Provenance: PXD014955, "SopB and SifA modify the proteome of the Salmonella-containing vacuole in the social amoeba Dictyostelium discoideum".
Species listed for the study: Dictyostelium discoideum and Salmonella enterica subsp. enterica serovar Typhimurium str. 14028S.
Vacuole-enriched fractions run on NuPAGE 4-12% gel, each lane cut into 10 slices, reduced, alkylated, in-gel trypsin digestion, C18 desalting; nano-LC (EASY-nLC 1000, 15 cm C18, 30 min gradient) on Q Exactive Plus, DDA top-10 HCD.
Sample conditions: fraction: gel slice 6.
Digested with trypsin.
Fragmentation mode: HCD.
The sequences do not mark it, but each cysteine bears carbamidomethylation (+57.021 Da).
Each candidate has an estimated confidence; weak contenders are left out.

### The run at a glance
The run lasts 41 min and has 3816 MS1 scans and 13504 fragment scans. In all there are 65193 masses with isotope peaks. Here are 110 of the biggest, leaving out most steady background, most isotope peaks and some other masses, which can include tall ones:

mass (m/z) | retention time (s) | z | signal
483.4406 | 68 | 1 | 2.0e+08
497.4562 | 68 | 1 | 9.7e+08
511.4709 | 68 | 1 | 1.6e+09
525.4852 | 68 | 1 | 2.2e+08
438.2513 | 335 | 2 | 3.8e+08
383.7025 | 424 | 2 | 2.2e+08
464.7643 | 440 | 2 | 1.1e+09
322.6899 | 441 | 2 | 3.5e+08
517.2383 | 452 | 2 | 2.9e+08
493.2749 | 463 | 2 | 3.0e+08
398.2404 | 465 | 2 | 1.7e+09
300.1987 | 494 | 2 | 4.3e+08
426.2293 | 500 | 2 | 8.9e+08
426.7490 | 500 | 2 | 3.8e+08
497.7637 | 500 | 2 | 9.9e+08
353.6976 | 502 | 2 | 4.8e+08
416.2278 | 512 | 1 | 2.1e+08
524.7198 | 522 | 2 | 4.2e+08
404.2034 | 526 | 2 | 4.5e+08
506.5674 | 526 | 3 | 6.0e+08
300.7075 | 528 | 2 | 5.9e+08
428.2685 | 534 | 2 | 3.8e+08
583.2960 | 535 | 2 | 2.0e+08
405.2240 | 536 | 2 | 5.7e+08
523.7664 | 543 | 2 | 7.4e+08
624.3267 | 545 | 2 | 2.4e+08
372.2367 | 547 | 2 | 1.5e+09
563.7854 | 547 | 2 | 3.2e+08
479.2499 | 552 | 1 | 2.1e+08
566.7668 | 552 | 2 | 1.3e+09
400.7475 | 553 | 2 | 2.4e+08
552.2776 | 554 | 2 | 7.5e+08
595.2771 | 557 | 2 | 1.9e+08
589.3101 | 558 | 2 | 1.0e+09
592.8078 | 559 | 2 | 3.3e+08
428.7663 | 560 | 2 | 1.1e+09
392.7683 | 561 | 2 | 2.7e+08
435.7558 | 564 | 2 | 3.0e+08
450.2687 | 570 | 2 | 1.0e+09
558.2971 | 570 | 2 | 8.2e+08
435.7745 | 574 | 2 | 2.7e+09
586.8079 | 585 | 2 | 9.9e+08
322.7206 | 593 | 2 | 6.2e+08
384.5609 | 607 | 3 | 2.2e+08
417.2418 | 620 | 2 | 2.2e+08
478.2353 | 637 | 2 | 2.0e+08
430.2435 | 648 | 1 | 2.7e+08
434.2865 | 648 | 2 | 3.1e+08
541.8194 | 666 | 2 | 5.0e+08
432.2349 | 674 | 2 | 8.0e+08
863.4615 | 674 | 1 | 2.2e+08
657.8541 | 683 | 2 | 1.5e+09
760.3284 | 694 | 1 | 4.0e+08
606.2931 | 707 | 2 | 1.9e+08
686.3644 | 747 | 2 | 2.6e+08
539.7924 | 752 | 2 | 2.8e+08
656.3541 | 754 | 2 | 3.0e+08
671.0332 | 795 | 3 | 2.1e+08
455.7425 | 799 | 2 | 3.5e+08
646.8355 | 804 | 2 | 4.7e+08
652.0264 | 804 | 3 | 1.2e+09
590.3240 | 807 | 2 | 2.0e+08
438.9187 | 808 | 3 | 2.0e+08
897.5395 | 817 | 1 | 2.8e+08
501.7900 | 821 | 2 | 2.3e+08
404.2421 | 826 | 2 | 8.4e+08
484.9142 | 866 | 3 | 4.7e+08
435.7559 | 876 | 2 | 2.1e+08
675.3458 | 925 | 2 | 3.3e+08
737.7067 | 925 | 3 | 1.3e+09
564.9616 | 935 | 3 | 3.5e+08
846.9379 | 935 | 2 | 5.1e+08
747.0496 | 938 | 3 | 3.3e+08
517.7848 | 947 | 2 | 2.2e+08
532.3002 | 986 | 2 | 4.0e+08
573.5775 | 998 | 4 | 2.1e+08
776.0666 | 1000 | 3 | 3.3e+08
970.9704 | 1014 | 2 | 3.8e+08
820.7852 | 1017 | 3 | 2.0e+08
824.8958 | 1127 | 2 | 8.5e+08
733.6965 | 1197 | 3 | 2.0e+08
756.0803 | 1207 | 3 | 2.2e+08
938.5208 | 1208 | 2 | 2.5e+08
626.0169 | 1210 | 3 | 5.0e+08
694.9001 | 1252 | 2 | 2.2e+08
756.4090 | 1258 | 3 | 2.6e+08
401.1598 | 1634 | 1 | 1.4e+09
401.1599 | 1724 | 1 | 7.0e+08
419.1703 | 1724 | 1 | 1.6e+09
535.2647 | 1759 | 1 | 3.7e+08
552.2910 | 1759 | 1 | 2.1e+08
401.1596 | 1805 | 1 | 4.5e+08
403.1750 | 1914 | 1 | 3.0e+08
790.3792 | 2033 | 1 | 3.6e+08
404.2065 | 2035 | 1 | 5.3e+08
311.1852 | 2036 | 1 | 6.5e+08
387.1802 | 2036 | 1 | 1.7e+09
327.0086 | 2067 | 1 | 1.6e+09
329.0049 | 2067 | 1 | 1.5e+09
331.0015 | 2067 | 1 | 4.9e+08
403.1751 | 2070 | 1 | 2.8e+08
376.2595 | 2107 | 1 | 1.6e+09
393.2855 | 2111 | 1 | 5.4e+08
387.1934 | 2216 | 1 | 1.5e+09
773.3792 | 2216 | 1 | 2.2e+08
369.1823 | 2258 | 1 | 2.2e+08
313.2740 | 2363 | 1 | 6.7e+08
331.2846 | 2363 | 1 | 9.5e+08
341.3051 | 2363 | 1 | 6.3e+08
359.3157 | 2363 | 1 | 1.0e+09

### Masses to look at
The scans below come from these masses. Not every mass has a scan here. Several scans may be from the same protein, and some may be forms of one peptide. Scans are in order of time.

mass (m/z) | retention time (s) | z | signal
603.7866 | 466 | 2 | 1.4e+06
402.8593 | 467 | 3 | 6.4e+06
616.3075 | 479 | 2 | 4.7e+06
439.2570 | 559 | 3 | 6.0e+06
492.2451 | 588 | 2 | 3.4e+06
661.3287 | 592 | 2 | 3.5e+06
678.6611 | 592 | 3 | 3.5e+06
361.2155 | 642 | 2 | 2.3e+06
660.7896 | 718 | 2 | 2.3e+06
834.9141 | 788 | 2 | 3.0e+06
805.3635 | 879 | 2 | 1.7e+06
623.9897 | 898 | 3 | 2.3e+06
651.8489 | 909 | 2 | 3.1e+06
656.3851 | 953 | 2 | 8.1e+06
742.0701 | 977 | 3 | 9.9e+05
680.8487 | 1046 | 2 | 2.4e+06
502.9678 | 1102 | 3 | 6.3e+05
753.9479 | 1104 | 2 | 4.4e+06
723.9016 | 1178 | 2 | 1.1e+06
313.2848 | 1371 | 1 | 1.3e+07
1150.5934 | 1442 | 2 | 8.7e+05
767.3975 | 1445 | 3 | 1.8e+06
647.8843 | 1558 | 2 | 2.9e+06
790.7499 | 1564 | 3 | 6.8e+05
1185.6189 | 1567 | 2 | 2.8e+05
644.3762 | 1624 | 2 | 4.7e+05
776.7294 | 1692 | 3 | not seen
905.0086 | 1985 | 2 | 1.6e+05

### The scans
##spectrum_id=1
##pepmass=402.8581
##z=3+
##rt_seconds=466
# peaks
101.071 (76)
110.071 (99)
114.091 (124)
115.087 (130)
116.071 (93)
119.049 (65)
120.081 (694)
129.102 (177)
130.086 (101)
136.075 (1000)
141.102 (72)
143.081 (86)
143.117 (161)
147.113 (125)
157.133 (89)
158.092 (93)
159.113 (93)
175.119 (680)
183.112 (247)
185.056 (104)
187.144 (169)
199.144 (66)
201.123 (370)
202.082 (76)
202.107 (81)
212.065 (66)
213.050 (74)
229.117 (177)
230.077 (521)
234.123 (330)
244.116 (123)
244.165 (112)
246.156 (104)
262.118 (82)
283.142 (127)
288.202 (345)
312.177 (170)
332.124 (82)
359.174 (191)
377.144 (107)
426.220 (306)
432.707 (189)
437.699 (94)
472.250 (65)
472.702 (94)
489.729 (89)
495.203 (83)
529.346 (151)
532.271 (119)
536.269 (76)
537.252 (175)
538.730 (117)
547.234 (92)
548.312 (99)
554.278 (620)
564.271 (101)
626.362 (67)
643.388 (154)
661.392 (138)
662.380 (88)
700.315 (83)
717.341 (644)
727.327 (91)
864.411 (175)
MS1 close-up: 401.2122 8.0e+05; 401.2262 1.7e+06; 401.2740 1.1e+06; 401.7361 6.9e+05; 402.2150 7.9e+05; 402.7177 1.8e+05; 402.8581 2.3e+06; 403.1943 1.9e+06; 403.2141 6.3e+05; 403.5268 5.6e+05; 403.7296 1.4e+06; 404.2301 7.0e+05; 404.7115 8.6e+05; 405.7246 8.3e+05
What each peak is:
101.071: imm. Q
110.071: imm. H
120.081: imm. F
136.075: imm. Y
158.092: y1-NH3+
175.119: y1+
201.123: a2+
202.082: int. DN-CO
229.117: b2+
230.077: int. DN
234.123: int. NF-CO
262.118: int. NF
312.177: y2+
359.174: y5++
377.144: int. DNF
426.220: y3+
432.707: y6++
489.729: y7++
536.269: y4-H2O+
537.252: y4-NH3+
538.730: y8-NH3++
554.278: y4+
700.315: y5-NH3+
717.341: y5+
864.411: y6+
First choice: LDNFYQNHR - almost certain, 99%
From: ALA-interacting subunit (DDB_G0276567, Q551J1)

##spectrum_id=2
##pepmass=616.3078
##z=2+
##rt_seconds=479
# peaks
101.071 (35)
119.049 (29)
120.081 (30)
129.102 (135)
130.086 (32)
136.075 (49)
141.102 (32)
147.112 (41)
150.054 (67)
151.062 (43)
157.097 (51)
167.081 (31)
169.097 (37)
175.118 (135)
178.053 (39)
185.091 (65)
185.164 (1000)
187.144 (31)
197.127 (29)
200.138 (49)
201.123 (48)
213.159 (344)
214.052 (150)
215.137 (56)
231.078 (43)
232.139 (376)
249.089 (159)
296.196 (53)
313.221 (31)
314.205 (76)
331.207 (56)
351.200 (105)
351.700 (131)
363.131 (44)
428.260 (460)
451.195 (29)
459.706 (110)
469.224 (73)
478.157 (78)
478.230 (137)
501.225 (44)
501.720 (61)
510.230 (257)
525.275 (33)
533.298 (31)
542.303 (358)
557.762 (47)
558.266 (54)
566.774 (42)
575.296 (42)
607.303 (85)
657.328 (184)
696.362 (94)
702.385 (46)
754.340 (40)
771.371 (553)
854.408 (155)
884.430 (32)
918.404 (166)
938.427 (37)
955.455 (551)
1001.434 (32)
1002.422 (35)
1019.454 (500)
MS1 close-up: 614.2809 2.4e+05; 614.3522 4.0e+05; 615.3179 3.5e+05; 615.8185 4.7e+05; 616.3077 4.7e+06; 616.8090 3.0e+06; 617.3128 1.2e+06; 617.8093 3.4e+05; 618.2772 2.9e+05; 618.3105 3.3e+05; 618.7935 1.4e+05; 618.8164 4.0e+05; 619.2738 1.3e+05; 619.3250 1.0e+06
What each peak is:
129.102: int. VG-CO
157.097: int. VG
175.118: y1+
185.164: a2+
187.144: int. IT-CO
197.127: int. PV
213.159: b2+
215.137: int. IT
231.078: int. TM[Oxidation]-H2O
232.139: y2+
249.089: int. TM[Oxidation]
296.196: b3-H2O+
314.205: b3+
331.207: y3+
363.131: int. TM[Oxidation]N
428.260: y4+
451.195: y8-NH3++
459.706: y8++
478.157: int. TM[Oxidation]ND
478.230: y9-CH4SO++
501.225: y9-H2O++
501.720: y9-NH3++
510.230: y9++
525.275: y5-NH3+
542.303: y5+
557.762: y10-H2O++
558.266: y10-H2O++ iso1
566.774: y10++
607.303: parent-H2O++
657.328: y6+
754.340: y7-NH3+
771.371: y7+
854.408: y8-CH4SO+
918.404: y8+
955.455: y9-CH4SO+
1001.434: y9-H2O+
1002.422: y9-NH3+
1019.454: y9+
First choice: VITM[Oxidation]NDNPVGR - almost certain, 99%
From: Peroxiredoxin-4 (prdx4, Q555L5)

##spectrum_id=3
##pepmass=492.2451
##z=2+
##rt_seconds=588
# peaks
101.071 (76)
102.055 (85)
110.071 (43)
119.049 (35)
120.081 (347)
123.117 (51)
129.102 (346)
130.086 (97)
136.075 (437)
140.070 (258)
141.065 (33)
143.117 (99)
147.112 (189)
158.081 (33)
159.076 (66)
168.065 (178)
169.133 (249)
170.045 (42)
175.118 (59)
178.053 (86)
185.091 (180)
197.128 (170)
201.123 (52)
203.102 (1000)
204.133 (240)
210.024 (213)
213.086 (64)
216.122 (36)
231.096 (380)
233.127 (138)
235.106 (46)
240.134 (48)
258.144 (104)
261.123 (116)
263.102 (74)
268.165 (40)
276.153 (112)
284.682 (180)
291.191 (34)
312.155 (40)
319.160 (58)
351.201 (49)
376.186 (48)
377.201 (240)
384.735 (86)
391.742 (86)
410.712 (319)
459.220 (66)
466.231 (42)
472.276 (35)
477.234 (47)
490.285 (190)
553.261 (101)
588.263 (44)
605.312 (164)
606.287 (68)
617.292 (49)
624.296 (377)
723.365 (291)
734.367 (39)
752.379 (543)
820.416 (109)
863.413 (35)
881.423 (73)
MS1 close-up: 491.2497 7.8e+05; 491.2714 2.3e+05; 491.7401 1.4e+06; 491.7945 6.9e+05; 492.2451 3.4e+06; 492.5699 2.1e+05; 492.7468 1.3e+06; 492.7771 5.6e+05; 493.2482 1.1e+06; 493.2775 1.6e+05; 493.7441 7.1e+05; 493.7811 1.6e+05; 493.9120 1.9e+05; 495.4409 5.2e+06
What each peak is:
120.081: imm. F
129.102: y1-H2O+
130.086: y1-NH3+
136.075: imm. Y
147.112: y1+
204.133: y2+
233.127: a2+
240.134: int. VAS-H2O
258.144: int. VAS
261.123: b2+
268.165: int. PVA
319.160: y3+
410.712: y8++
466.231: y4+
553.261: y5+
606.287: y6-H2O+
617.292: int. PVASFD
624.296: y6+
723.365: y7+
820.416: y8+
First choice: YPVASFDGK - almost certain, 99%
From: ALA-interacting subunit (DDB_G0276567, Q551J1)

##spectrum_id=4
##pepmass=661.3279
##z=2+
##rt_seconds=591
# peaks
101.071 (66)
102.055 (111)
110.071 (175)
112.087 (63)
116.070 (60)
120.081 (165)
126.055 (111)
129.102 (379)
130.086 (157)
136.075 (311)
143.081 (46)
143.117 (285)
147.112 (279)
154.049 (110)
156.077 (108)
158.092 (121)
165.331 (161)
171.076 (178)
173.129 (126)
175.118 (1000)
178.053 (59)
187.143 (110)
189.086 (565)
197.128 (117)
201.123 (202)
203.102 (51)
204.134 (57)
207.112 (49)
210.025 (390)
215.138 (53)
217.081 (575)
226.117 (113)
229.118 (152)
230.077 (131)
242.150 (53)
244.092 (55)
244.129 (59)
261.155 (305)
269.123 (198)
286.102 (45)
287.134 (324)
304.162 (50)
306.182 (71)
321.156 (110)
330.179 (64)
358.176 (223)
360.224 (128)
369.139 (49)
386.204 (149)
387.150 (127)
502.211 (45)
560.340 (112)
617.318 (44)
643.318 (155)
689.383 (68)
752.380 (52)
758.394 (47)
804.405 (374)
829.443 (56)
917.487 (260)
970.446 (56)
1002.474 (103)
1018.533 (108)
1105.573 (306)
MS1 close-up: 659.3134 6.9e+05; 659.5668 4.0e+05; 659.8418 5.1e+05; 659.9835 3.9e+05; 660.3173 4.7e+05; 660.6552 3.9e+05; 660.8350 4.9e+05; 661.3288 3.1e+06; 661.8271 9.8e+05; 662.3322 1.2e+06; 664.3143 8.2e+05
What each peak is:
102.055: imm. E
129.102: y1-H2O+
130.086: y1-NH3+
147.112: y1+
189.086: a2+
217.081: b2+
244.129: y2-NH3+
261.155: y2+
286.102: b3-H2O+
360.224: y3+
387.150: b4-H2O+
560.340: y5+
689.383: y6+
804.405: y7+
917.487: y8+
1018.533: y9+
1105.573: y10+
First choice: SESTLDESLVNK - almost certain, 99%
From: Actin-binding protein F (abpF, Q54ET6)

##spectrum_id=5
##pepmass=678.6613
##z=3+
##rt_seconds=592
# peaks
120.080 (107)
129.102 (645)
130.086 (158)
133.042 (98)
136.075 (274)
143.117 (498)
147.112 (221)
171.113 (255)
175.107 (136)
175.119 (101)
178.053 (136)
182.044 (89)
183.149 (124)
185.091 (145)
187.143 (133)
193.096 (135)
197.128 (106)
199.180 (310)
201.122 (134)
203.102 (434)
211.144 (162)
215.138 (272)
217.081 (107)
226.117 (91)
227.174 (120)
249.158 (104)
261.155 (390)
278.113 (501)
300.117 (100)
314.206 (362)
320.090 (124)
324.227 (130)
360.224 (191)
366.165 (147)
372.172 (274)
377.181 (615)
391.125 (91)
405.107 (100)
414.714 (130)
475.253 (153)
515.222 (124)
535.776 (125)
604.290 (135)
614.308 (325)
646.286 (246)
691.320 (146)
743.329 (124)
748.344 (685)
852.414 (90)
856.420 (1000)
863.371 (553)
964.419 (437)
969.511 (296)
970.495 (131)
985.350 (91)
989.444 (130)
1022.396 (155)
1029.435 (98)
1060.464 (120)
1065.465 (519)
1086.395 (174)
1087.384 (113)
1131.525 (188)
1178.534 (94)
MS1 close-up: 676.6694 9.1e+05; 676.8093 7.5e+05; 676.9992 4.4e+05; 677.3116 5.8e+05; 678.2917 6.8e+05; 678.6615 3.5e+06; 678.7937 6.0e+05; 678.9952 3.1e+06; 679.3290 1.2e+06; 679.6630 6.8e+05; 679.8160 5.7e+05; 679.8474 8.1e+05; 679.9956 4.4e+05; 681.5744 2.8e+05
What each peak is:
129.102: y1-H2O+
130.086: y1-NH3+
133.042: imm. C(cam)
147.112: y1+
175.107: int. TT-CO
183.149: int. PL-CO
185.091: int. TT-H2O
187.143: int. IT-CO
197.128: int. IT-H2O
199.180: int. LI-CO
203.102: int. TT
211.144: int. PL
215.138: int. IT
217.081: int. TD
227.174: int. LI
261.155: y2+
324.227: int. PLI
360.224: y3+
366.165: y7-NH3++
372.172: b6++
405.107: int. DCE
475.253: y4+
535.776: b9++
604.290: y5+
646.286: b5+
691.320: y6+
743.329: b6+
748.344: y7+
856.420: b7+
863.371: y8+
964.419: y9+
969.511: b8+
1065.465: y10+
First choice: LKDCEPLITTDGSEDVNK - almost certain, 99%
From: ALA-interacting subunit (DDB_G0276567, Q551J1)

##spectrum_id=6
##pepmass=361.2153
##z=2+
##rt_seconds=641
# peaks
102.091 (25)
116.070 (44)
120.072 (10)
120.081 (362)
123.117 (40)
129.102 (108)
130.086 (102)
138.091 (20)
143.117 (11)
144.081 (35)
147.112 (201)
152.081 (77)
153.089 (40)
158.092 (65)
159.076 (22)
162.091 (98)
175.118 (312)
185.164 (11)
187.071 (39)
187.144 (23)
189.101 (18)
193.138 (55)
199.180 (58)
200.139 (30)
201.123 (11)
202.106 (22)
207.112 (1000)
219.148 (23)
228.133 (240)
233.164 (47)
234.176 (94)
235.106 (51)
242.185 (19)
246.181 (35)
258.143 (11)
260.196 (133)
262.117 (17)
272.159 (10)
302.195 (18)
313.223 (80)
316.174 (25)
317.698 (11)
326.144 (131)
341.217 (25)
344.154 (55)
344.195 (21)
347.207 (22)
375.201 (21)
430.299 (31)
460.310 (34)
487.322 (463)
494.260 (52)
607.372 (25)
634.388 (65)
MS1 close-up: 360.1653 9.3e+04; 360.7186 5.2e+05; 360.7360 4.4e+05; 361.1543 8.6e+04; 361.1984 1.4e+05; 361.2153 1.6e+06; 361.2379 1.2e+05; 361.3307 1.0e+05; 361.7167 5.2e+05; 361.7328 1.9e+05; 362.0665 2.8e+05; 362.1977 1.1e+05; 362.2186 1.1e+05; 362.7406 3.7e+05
What each peak is:
120.081: imm. F
129.102: y1-H2O+
130.086: y1-NH3+
147.112: y1+
207.112: a2+
228.133: int. GGL
235.106: b2+
242.185: y2-H2O+
260.196: y2+
262.117: int. FGG
317.698: y6++
341.217: int. GGLI
375.201: int. FGGL
430.299: y4+
487.322: y5+
634.388: y6+
First choice: SFGGLIK - highly likely, 95%
From: Autophagy-related protein 27 (DDB_G0279059, Q54XB6)

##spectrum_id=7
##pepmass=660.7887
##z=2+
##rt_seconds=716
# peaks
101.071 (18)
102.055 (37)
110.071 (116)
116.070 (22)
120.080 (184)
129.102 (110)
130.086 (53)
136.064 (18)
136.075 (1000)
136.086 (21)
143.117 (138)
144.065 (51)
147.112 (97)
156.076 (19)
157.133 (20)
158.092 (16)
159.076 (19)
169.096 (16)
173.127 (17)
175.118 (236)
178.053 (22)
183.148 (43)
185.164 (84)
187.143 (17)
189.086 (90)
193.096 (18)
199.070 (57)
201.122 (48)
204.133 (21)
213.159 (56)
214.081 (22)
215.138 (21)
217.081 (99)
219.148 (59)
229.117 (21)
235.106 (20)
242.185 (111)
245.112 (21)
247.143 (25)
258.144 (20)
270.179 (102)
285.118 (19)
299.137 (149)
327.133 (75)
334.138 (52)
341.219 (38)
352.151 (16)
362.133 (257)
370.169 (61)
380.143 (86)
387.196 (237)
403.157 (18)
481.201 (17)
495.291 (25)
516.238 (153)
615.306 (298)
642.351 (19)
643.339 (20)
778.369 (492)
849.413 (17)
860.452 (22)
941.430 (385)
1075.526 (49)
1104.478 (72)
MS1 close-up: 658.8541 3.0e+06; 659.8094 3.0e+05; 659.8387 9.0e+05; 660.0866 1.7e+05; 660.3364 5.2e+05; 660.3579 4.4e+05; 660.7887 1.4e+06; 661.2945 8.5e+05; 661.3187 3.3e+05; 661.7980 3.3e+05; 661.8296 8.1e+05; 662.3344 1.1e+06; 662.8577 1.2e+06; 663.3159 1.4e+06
What each peak is:
102.055: imm. E
136.075: imm. Y
158.092: y1-NH3+
175.118: y1+
189.086: a2+
199.070: b2-H2O+
201.122: int. VE-CO
217.081: b2+
229.117: int. VE
299.137: int. YY-CO
327.133: int. YY
352.151: a3+
362.133: b3-H2O+
370.169: y3-NH3+
380.143: b3+
387.196: y3+
516.238: y4+
615.306: y5+
778.369: y6+
941.430: y7+
First choice: DTYYYVEPDR - almost certain, 99%
From: Actin-binding protein F (abpF, Q54ET6)

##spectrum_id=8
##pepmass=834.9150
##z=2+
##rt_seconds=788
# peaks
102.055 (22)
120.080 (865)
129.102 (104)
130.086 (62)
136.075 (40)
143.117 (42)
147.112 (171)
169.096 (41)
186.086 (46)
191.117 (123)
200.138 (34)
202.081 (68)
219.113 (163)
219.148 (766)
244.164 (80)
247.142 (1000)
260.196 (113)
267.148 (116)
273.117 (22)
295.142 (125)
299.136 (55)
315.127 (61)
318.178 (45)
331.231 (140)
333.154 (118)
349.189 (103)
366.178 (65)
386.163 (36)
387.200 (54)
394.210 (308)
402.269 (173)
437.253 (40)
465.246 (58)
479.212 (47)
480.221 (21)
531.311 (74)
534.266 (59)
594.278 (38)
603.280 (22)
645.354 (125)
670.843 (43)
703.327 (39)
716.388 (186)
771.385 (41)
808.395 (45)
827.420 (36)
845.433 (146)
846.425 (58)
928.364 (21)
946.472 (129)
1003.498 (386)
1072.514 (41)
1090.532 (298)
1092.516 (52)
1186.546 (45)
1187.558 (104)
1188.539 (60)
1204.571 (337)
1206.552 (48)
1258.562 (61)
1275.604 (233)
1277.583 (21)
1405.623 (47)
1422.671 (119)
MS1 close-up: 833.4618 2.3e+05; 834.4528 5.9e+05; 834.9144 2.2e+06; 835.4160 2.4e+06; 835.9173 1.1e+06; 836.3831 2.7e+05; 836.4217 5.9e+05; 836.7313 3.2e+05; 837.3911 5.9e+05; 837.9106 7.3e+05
What each peak is:
102.055: imm. E
120.080: imm. F
129.102: y1-H2O+
130.086: y1-NH3+
147.112: y1+
186.086: int. AN
191.117: int. FA-CO
202.081: int. NS
219.113: int. FA
219.148: a2+
247.142: b2+
260.196: y2+
267.148: int. FF-CO
273.117: int. ANS
295.142: int. FF
315.127: int. EAN
331.231: y3+
333.154: int. FAN
366.178: int. FFA
386.163: int. ANEA
394.210: b3+
402.269: y4+
437.253: a4+
465.246: b4+
480.221: int. FFAN
531.311: y5+
594.278: y12-NH3++
645.354: y6+
703.327: y14-NH3++
716.388: y7+
827.420: y8-H2O+
845.433: y8+
946.472: y9+
1003.498: y10+
1072.514: y11-H2O+
1090.532: y11+
1187.558: y12-NH3+
1204.571: y12+
1275.604: y13+
1422.671: y14+
First choice: VFFANSGTEANEAALK - almost certain, 99%
From: Probable acetylornithine aminotransferase, mitochondrial (argD, Q55DT8)

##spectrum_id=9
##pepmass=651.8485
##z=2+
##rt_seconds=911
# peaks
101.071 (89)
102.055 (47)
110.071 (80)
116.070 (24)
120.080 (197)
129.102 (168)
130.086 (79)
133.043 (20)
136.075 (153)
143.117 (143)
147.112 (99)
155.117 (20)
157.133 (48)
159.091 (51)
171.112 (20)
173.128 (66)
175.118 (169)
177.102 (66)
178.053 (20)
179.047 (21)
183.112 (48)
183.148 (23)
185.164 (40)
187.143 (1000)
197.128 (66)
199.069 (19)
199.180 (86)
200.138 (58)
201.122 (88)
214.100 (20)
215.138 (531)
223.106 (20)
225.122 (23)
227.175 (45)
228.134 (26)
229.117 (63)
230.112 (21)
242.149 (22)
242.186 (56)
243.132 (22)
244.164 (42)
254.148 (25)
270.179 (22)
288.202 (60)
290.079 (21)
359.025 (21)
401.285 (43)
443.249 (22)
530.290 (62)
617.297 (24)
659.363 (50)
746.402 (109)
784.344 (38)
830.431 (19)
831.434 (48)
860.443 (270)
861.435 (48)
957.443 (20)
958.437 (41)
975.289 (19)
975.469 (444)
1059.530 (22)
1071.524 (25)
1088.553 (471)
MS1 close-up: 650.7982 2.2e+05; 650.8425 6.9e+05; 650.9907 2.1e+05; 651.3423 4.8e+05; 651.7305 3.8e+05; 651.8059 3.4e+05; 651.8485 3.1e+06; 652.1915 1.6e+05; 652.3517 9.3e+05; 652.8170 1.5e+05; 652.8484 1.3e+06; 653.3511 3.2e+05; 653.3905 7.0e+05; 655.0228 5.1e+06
What each peak is:
102.055: imm. E
175.118: y1+
187.143: a2+
197.128: b2-H2O+
199.180: int. LL-CO
201.122: int. LD-CO
215.138: b2+
225.122: int. EI-H2O
227.175: int. LL
229.117: int. LD
243.132: int. EI
288.202: y2+
401.285: y3+
443.249: b4+
659.363: y5+
746.402: y6+
860.443: y7+
958.437: y8-NH3+
975.469: y8+
1071.524: y9-NH3+
1088.553: y9+
First choice: TLLDNSEEILR - almost certain, 99%
From: Uncharacterized protein (DDB_G0279701, Q54WE6)

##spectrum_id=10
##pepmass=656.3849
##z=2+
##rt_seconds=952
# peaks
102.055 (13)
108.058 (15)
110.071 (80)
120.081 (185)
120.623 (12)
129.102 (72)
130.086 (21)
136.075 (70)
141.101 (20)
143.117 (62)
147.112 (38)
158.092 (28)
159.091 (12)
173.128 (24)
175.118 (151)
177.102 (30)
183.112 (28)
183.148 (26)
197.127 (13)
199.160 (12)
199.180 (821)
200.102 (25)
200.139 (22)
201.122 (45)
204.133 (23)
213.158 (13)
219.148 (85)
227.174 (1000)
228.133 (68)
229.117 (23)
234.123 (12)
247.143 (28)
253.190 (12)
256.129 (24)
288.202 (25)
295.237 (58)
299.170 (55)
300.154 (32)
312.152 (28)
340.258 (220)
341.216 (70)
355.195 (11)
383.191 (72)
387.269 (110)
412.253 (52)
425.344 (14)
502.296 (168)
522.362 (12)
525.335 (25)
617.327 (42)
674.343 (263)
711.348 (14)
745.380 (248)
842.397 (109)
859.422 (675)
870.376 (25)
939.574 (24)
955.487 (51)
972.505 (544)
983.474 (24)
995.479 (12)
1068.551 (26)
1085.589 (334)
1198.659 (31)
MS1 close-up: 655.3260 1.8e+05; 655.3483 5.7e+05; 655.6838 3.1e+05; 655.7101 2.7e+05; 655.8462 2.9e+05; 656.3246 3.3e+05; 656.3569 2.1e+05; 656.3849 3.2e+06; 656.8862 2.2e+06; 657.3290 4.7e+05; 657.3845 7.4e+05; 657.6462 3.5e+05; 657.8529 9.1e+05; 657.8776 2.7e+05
What each peak is:
158.092: y1-NH3+
175.118: y1+
199.180: a2+
200.139: int. IN-CO
213.158: int. VI
227.174: b2+
228.133: int. IN
288.202: y2+
299.170: int. INA
340.258: b3+
341.216: int. IIN
387.269: y3+
412.253: int. IINA
502.296: y4+
617.327: y5+
674.343: y6+
745.380: y7+
842.397: y8-NH3+
859.422: y8+
955.487: y9-NH3+
972.505: y9+
1085.589: y10+
First choice: ILIINAGDDVIR - almost certain, 99%
From: Probable acetylornithine aminotransferase, mitochondrial (argD, Q55DT8)

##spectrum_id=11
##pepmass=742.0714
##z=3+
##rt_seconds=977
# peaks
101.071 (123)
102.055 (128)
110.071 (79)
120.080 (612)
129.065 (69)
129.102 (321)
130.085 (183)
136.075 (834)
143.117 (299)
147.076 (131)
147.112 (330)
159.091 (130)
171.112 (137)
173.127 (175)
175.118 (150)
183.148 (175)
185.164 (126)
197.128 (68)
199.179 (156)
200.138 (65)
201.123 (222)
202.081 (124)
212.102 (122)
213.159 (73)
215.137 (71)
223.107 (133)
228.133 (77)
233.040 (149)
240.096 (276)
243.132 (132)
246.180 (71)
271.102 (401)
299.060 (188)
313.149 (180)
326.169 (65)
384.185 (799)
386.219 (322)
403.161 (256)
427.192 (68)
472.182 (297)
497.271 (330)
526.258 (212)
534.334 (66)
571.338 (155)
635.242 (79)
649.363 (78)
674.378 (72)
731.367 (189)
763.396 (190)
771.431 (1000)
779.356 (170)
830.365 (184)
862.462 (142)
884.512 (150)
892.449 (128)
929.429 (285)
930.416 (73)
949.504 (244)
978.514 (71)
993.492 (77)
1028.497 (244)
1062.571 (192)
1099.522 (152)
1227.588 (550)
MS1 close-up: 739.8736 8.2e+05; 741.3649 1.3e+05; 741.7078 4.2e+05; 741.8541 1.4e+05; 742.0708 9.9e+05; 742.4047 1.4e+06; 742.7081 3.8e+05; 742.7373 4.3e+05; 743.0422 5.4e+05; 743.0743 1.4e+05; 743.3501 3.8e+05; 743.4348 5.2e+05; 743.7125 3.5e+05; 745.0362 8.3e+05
What each peak is:
102.055: imm. E
110.071: imm. H
120.080: imm. F
129.102: y1-H2O+
130.085: y1-NH3+
147.112: y1+
173.127: y3++
246.180: y2+
313.149: int. PNT
386.219: y7++
427.192: int. PNTN
526.258: int. PNTNV
674.378: y6+
771.431: y7+
830.365: b7+
884.512: y8+
929.429: b8+
1028.497: b9+
1227.588: b12+
First choice: TFETDHVVVAAGIIPNTNVVK - almost certain, 99%
From: Apoptosis-inducing factor 1, mitochondrial (aif, Q9GRX6)

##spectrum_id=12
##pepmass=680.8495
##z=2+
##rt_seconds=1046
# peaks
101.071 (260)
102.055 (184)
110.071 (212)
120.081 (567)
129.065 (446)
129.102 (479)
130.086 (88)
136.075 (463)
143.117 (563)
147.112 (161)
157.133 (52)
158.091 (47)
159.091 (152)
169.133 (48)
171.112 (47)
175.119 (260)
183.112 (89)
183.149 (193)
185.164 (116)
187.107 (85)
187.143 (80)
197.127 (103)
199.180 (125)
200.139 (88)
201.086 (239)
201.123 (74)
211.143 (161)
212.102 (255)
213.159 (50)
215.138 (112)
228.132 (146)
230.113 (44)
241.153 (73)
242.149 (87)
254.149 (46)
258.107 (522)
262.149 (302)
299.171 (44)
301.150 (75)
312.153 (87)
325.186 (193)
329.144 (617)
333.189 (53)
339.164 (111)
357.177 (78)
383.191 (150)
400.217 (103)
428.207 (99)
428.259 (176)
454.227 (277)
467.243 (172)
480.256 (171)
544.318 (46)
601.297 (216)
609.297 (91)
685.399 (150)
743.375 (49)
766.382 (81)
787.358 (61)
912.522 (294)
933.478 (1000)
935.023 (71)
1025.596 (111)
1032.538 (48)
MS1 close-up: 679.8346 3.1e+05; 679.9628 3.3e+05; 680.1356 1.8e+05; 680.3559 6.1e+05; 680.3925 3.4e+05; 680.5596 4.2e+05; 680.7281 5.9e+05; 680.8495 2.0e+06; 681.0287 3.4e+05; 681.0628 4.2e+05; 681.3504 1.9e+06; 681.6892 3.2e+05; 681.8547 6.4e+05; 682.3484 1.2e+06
What each peak is:
101.071: a2+
102.055: imm. E
120.081: imm. F
129.065: b2+
129.102: y1-H2O+
130.086: y1-NH3+
147.112: y1+
159.091: imm. W
230.113: a3+
258.107: b3+
301.150: a4+
325.186: int. PNI
329.144: b4+
333.189: y2+
339.164: int. NIE-H2O
357.177: int. NIE
400.217: a5+
428.207: b5+
454.227: int. PNIE
467.243: y7++
480.256: y3+
601.297: int. PNIEF
609.297: y4+
933.478: y7+
1032.538: y8+
First choice: GAEAVPNIEFWK - almost certain, 99%
From: Autophagy-related protein 27 (DDB_G0279059, Q54XB6)

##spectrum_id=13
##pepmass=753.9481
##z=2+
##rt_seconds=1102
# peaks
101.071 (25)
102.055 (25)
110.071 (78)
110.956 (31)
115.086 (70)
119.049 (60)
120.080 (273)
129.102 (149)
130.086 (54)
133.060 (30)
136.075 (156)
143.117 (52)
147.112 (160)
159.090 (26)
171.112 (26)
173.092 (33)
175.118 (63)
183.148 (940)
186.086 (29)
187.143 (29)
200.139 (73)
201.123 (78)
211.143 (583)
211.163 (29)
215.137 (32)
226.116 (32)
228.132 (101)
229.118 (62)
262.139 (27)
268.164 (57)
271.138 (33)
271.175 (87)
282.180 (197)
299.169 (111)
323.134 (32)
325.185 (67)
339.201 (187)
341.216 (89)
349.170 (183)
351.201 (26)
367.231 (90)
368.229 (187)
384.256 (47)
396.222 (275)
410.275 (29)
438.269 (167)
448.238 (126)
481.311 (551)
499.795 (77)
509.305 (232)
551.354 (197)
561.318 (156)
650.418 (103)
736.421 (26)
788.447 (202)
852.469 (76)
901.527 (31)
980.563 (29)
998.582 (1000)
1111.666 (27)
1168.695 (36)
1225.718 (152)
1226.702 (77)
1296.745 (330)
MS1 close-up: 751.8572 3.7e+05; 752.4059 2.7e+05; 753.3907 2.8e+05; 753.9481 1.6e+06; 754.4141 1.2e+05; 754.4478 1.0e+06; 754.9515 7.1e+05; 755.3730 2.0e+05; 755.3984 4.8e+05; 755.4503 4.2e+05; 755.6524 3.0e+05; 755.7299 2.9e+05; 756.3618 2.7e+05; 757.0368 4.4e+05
What each peak is:
129.102: y1-H2O+
130.086: y1-NH3+
143.117: int. GL-CO
147.112: y1+
171.112: int. GL
183.148: a2+
186.086: int. AGG
211.143: b2+
228.132: int. GGL
262.139: y2+
268.164: int. GLP
282.180: b3+
299.169: int. LAGG
325.185: int. GGLP
339.201: b4+
341.216: int. IGAV
349.170: y3+
368.229: a5+
396.222: b5+
438.269: int. PIGAV
448.238: y4+
481.311: a6+
499.795: y10++
509.305: b6+
551.354: int. PIGAVL
561.318: y5+
788.447: y8+
901.527: y9+
980.563: y10-H2O+
998.582: y10+
1111.666: y11+
1168.695: y12+
1225.718: y13+
1296.745: y14+
First choice: PLAGGLPIGAVLVSDK - almost certain, 99%
From: Probable acetylornithine aminotransferase, mitochondrial (argD, Q55DT8)

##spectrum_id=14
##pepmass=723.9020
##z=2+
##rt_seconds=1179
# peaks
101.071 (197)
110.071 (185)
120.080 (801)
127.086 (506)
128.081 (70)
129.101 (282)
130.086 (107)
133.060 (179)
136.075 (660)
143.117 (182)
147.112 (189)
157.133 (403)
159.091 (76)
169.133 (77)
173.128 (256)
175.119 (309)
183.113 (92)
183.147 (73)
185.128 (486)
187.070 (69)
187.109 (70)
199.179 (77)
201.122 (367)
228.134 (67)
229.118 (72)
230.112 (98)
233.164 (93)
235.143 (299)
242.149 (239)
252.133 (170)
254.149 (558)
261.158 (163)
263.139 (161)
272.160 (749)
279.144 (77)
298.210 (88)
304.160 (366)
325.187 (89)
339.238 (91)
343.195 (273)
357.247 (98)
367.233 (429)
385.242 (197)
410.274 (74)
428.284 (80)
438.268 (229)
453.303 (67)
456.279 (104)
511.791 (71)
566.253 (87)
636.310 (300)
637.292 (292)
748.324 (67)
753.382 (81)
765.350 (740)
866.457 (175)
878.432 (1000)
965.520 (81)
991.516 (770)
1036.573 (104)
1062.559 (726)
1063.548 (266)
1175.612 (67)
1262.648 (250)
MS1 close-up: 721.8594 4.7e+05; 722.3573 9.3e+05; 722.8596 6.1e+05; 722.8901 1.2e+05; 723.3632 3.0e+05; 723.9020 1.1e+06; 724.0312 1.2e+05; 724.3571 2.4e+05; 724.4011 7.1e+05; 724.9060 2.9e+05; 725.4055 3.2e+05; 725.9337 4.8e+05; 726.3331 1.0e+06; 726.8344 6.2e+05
What each peak is:
101.071: imm. Q
120.080: imm. F
157.133: a2+
173.128: int. SL-CO
175.119: y1+
183.113: int. SL-H2O
185.128: b2+
201.122: int. SL
242.149: int. IQ
254.149: b3-H2O+
272.160: b3+
298.210: int. LAL
304.160: y2+
343.195: int. ASLA
357.247: a4+
367.233: b4-H2O+
385.242: b4+
428.284: a5+
438.268: b5-H2O+
456.279: b5+
566.253: y4+
637.292: y5+
748.324: y6-NH3+
765.350: y6+
878.432: y7+
991.516: y8+
1062.559: y9+
First choice: LASLALIQAFN[Deamidated]ER - almost certain, 98%
From: Conditioned medium factor receptor 1 (cmfB, Q9U641)

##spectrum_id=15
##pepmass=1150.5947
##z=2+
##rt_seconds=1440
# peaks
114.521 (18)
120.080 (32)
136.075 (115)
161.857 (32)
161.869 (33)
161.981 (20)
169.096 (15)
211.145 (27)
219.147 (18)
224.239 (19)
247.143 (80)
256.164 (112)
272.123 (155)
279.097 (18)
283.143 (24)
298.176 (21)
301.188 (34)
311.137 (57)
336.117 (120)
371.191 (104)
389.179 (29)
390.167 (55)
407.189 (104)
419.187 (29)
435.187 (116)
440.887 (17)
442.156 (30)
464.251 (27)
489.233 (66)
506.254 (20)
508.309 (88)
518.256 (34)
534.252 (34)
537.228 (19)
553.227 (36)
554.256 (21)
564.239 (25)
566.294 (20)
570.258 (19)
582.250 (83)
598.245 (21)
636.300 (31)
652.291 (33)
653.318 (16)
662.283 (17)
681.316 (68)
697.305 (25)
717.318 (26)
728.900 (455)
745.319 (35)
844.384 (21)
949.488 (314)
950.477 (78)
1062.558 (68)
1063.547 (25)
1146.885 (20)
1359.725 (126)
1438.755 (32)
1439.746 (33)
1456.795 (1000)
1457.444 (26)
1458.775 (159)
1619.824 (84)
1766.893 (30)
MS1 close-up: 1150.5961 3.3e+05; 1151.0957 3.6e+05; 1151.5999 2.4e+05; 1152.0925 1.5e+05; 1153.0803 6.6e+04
What each peak is:
120.080: imm. F
136.075: imm. Y
211.145: int. LP
219.147: int. VF-CO
247.143: int. VF
256.164: int. GVV
272.123: int. DGV
279.097: b2+
283.143: int. FY-CO
298.176: int. PSL
311.137: int. FY
336.117: b3+
371.191: int. DGVV
407.189: a4+
435.187: b4+
508.309: int. PPSLL
534.252: b5+
681.316: b6+
728.900: y13++
844.384: b7+
949.488: y8+
1062.558: y9+
1359.725: y12+
1439.746: y13-NH3+
1456.795: y13+
First choice: YDGVVFYPPSLLPGYCAIIR - highly likely, 90%
From: Conditioned medium factor receptor 1 (cmfB, Q9U641)

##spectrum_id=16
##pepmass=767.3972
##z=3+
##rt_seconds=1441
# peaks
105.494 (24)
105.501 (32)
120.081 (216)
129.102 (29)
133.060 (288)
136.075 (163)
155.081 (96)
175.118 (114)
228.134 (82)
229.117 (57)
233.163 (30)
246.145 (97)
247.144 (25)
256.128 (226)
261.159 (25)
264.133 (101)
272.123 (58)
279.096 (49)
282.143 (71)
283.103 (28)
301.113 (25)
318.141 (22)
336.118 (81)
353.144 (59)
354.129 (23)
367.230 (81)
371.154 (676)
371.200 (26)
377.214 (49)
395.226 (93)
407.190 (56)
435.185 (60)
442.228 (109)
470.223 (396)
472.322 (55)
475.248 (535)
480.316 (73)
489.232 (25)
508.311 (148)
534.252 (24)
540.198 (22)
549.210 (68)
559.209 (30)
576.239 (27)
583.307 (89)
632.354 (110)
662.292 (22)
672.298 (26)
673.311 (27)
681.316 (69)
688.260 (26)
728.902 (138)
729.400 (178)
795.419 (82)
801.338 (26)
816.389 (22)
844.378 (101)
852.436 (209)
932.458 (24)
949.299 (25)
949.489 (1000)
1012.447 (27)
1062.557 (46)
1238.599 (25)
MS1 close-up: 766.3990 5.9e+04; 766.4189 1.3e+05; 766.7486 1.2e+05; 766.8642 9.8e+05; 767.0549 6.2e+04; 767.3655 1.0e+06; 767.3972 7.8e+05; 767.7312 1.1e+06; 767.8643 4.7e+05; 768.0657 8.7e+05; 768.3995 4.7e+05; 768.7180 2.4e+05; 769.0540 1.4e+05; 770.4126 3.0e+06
The same neutral mass as scan 15, in a different charge state and at about the same time. Shared peaks include scan 15's b3+, b4+, b5+, b6+, b7+, y8+, y9+ and y13++.
What each peak is:
120.081: imm. F
136.075: imm. Y
155.081: int. PG
175.118: y1+
247.144: int. VF
264.133: int. PPS-H2O
272.123: int. DGV
279.096: b2+
282.143: int. PPS
318.141: int. PGY
336.118: b3+
395.226: int. PPSL
407.190: a4+
435.185: b4+
472.322: y4+
475.248: y8++
508.311: int. PPSLL
534.252: b5+
549.210: int. PGYCA
632.354: y5+
662.292: int. PGYCAI
681.316: b6+
728.902: y13++
729.400: y13++ iso1
795.419: y6+
816.389: a7+
844.378: b7+
852.436: y7+
932.458: y8-NH3+
949.489: y8+
1062.557: y9+
1238.599: b11+
First choice: YDGVVFYPPSLLPGYCAIIR - almost certain, 99%
From: Conditioned medium factor receptor 1 (cmfB, Q9U641)

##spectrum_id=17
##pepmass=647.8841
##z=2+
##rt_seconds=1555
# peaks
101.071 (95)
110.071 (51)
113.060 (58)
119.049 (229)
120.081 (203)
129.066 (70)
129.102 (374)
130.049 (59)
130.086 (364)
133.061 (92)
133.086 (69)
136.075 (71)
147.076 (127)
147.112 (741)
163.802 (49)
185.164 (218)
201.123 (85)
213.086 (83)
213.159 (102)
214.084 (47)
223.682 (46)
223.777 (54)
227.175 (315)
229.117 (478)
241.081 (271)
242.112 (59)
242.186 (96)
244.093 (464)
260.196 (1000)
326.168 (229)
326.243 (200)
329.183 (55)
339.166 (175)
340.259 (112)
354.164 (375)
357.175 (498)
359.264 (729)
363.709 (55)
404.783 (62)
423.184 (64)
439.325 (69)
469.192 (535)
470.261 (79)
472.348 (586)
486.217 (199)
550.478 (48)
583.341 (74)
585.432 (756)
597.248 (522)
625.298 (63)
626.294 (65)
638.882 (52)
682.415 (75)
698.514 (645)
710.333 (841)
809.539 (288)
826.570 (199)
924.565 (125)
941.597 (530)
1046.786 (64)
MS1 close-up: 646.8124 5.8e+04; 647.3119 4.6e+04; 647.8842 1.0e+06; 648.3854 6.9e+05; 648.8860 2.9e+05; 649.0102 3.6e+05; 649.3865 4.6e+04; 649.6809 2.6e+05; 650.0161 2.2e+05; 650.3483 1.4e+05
What each peak is:
101.071: imm. Q
129.102: y1-H2O+
130.086: y1-NH3+
147.112: y1+
185.164: int. LV-CO
201.123: int. ID-CO
213.086: a2+
213.159: int. LV
227.175: int. LL
229.117: int. ID
241.081: b2+
242.186: y2-H2O+
244.093: int. DQ
260.196: y2+
326.168: a3+
326.243: int. LLV
340.259: int. LLL
354.164: b3+
357.175: int. IDQ
359.264: y3+
439.325: int. LLLV
469.192: b4+
470.261: int. IDQL
472.348: y4+
486.217: int. EIDQ
585.432: y5+
597.248: b5+
638.882: parent-H2O++
698.514: y6+
710.333: b6+
809.539: y7-NH3+
826.570: y7+
924.565: y8-NH3+
941.597: y8+
First choice: [Gln->pyro-Glu]-QEIDQLLLVLK - almost certain, 99%
From: Probable acetylornithine aminotransferase, mitochondrial (argD, Q55DT8)

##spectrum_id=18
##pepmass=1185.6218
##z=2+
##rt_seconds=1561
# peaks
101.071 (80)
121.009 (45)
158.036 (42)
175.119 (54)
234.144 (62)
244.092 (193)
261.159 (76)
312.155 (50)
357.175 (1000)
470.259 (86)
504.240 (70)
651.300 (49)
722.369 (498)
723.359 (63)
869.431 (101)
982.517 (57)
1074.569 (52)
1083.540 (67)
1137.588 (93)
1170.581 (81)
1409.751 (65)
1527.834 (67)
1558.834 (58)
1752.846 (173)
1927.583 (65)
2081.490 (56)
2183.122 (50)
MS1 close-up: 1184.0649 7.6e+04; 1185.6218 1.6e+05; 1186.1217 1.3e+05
What each peak is:
101.071: imm. Q
234.144: y2+
244.092: int. DQ
261.159: int. IF
357.175: b3+
470.259: b4+
504.240: int. DQIF
722.369: y6+
869.431: y7+
982.517: y8+
First choice: IDQIFPESGVLSTLFPDYLSK selected as M+1 - highly likely, 90%
From: Apoptosis-inducing factor 1, mitochondrial (aif, Q9GRX6)

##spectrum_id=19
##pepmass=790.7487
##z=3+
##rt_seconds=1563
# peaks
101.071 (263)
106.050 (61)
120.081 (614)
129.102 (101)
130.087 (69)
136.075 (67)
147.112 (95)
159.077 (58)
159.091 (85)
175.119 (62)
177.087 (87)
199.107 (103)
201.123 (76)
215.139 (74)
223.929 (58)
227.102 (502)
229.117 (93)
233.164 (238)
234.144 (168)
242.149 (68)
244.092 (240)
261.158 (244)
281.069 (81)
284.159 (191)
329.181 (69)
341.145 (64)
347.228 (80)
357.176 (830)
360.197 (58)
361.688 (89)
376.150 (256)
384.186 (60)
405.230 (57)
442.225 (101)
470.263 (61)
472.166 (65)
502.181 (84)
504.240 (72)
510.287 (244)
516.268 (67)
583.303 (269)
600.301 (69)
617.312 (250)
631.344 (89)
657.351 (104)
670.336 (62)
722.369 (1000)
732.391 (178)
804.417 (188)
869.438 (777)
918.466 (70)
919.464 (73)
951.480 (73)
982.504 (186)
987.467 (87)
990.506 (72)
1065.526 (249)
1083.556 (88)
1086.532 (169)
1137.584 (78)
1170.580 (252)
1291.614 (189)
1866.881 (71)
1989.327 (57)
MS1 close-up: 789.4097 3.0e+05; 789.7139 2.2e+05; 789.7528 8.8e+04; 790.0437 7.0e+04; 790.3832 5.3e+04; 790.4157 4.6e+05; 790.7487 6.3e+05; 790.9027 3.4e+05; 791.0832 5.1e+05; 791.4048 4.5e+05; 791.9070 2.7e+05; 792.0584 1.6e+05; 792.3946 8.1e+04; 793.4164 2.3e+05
What each peak is:
101.071: imm. Q
120.081: imm. F
129.102: y1-H2O+
130.087: y1-NH3+
136.075: imm. Y
147.112: y1+
199.107: int. PE-CO
201.123: a2+
215.139: int. TL
227.102: int. PE
229.117: b2+
233.164: int. IF-CO
234.144: y2+
242.149: int. QI
244.092: int. DQ
261.158: int. IF
329.181: a3+
347.228: y3+
357.176: b3+
361.688: y6++
376.150: int. PDY
470.263: b4+
504.240: int. DQIF
510.287: y4+
583.303: int. PESGVL
600.301: b5-NH3+
722.369: y6+
869.438: y7+
987.467: b9+
1086.532: b10+
First choice: IDQIFPESGVLSTLFPDYLSK selected as M+1 - almost certain, 99%
From: Apoptosis-inducing factor 1, mitochondrial (aif, Q9GRX6)

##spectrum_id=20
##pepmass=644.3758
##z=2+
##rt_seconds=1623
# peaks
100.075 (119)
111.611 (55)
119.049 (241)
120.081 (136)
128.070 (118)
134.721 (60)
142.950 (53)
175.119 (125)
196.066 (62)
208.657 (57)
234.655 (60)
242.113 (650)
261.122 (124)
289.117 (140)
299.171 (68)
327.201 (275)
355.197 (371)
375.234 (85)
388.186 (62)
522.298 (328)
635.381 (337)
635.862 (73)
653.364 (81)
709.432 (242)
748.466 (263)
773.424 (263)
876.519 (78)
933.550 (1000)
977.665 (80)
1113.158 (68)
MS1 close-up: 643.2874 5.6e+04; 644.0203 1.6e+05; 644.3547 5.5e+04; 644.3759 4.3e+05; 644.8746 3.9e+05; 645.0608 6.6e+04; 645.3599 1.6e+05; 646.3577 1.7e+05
What each peak is:
100.075: a1+
120.081: imm. F
128.070: b1+
175.119: y1+
242.113: b2+
299.171: int. IGQ
327.201: a3+
355.197: b3+
375.234: y3+
522.298: y4+
635.381: y5+
635.862: parent-NH3++
653.364: b6+
748.466: y6+
876.519: y7+
933.550: y8+
First choice: [Formyl]-VNIGQIIFSIR - highly likely, 90%
From: Large ribosomal subunit protein uL16 (rpl10, Q54J69)

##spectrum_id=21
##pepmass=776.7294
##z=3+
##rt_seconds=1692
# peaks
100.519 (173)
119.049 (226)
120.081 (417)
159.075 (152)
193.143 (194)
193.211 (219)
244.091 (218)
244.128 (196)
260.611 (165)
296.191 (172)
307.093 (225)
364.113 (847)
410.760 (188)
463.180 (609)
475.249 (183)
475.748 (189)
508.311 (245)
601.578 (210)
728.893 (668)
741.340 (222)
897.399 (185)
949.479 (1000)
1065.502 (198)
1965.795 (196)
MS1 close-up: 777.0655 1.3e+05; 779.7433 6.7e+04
What each peak is:
120.081: imm. F
307.093: b2+
364.113: b3+
463.180: b4+
475.249: y8++
475.748: y8++ iso1
508.311: int. PPSLL
728.893: y13++
949.479: y8+
First choice: [Formyl]-YDGVVFYPPSLLPGYCAIIR - about even, 40%
From: Conditioned medium factor receptor 1 (cmfB, Q9U641), if the peptide is right

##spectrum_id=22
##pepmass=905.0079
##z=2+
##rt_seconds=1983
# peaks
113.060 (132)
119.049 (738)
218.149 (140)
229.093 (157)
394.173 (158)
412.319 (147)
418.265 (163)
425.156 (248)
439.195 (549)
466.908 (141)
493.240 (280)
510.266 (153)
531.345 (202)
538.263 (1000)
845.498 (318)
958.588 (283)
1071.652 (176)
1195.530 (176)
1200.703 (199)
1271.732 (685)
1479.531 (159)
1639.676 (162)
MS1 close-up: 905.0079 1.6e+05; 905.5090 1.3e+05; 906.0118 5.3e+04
What each peak is:
218.149: y2+
229.093: int. NN
418.265: y4+
439.195: b4+
510.266: a5+
531.345: y5+
538.263: b5+
845.498: y8+
958.588: y9+
1071.652: y10+
1200.703: y11+
1271.732: y12+
First choice: [Gln->pyro-Glu]-QVNNVAELINTVLSIAK - almost certain, 99%
From: Reticulon-like protein (rtnlc, Q54CA6)

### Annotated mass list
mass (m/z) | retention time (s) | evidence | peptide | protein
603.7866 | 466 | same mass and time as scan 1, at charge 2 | LDNFYQNHR | ALA-interacting subunit (Q551J1)
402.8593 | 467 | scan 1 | LDNFYQNHR | ALA-interacting subunit (Q551J1)
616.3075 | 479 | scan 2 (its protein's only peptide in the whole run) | VITM[Oxidation]NDNPVGR | prdx4 (rests on one peptide)
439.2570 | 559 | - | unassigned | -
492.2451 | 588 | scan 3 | YPVASFDGK | ALA-interacting subunit (Q551J1)
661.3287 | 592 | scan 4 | SESTLDESLVNK | abpF
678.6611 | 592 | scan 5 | LKDCEPLITTDGSEDVNK | ALA-interacting subunit (Q551J1)
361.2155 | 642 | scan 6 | SFGGLIK | Autophagy-related protein 27 (Q54XB6)
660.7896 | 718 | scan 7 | DTYYYVEPDR | abpF
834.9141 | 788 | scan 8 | VFFANSGTEANEAALK | argD
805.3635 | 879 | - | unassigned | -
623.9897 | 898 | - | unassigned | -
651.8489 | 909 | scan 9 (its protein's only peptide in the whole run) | TLLDNSEEILR | Uncharacterized protein (Q54WE6) (rests on one peptide)
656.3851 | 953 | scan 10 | ILIINAGDDVIR | argD
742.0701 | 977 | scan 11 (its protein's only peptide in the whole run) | TFETDHVVVAAGIIPNTNVVK | aif (rests on one peptide)
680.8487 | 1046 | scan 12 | GAEAVPNIEFWK | Autophagy-related protein 27 (Q54XB6)
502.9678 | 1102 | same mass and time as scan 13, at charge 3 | PLAGGLPIGAVLVSDK | argD
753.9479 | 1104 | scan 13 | PLAGGLPIGAVLVSDK | argD
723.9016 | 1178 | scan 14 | LASLALIQAFN[Deamidated]ER | cmfB
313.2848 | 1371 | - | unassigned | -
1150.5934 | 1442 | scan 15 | YDGVVFYPPSLLPGYCAIIR | cmfB
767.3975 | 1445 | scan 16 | YDGVVFYPPSLLPGYCAIIR | cmfB
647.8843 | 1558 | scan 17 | [Gln->pyro-Glu]-QEIDQLLLVLK | argD
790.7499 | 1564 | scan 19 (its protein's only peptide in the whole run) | IDQIFPESGVLSTLFPDYLSK selected as M+1 | aif (rests on one peptide)
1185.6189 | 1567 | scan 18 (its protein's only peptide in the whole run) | IDQIFPESGVLSTLFPDYLSK selected as M+1 | aif (rests on one peptide)
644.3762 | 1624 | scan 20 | [Formyl]-VNIGQIIFSIR | rpl10
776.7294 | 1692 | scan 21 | [Formyl]-YDGVVFYPPSLLPGYCAIIR (only a guess) | cmfB, if the peptide is right
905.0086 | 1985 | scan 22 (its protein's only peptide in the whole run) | [Gln->pyro-Glu]-QVNNVAELINTVLSIAK | rtnlc (rests on one peptide)

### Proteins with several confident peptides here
- Scans 1, 3 and 5: 3 peptides of ALA-interacting subunit (DDB_G0276567, Q551J1). These scans cover residues 97-105, 127-144 and 247-255 of its 312 residues.
- Scans 4 and 7: 2 peptides of Actin-binding protein F (abpF, Q54ET6). These scans cover residues 163-174 and 345-354 of its 2364 residues.
- Scans 6 and 12: 2 peptides of Autophagy-related protein 27 (DDB_G0279059, Q54XB6). These scans cover residues 212-230 of its 252 residues.
- Scans 8, 10, 13 and 17: 4 peptides of Probable acetylornithine aminotransferase, mitochondrial (argD, Q55DT8). These scans cover residues 145-160, 303-318, 411-422 and 432-442 of its 453 residues.
- Scans 11, 18 and 19: 2 peptides of Apoptosis-inducing factor 1, mitochondrial (aif, Q9GRX6). These scans cover residues 282-302 and 342-362 of its 532 residues.
- Scans 14, 15 and 16: 2 peptides of Conditioned medium factor receptor 1 (cmfB, Q9U641). These scans cover residues 282-301 and 396-408 of its 510 residues. Scan 21 may belong here too.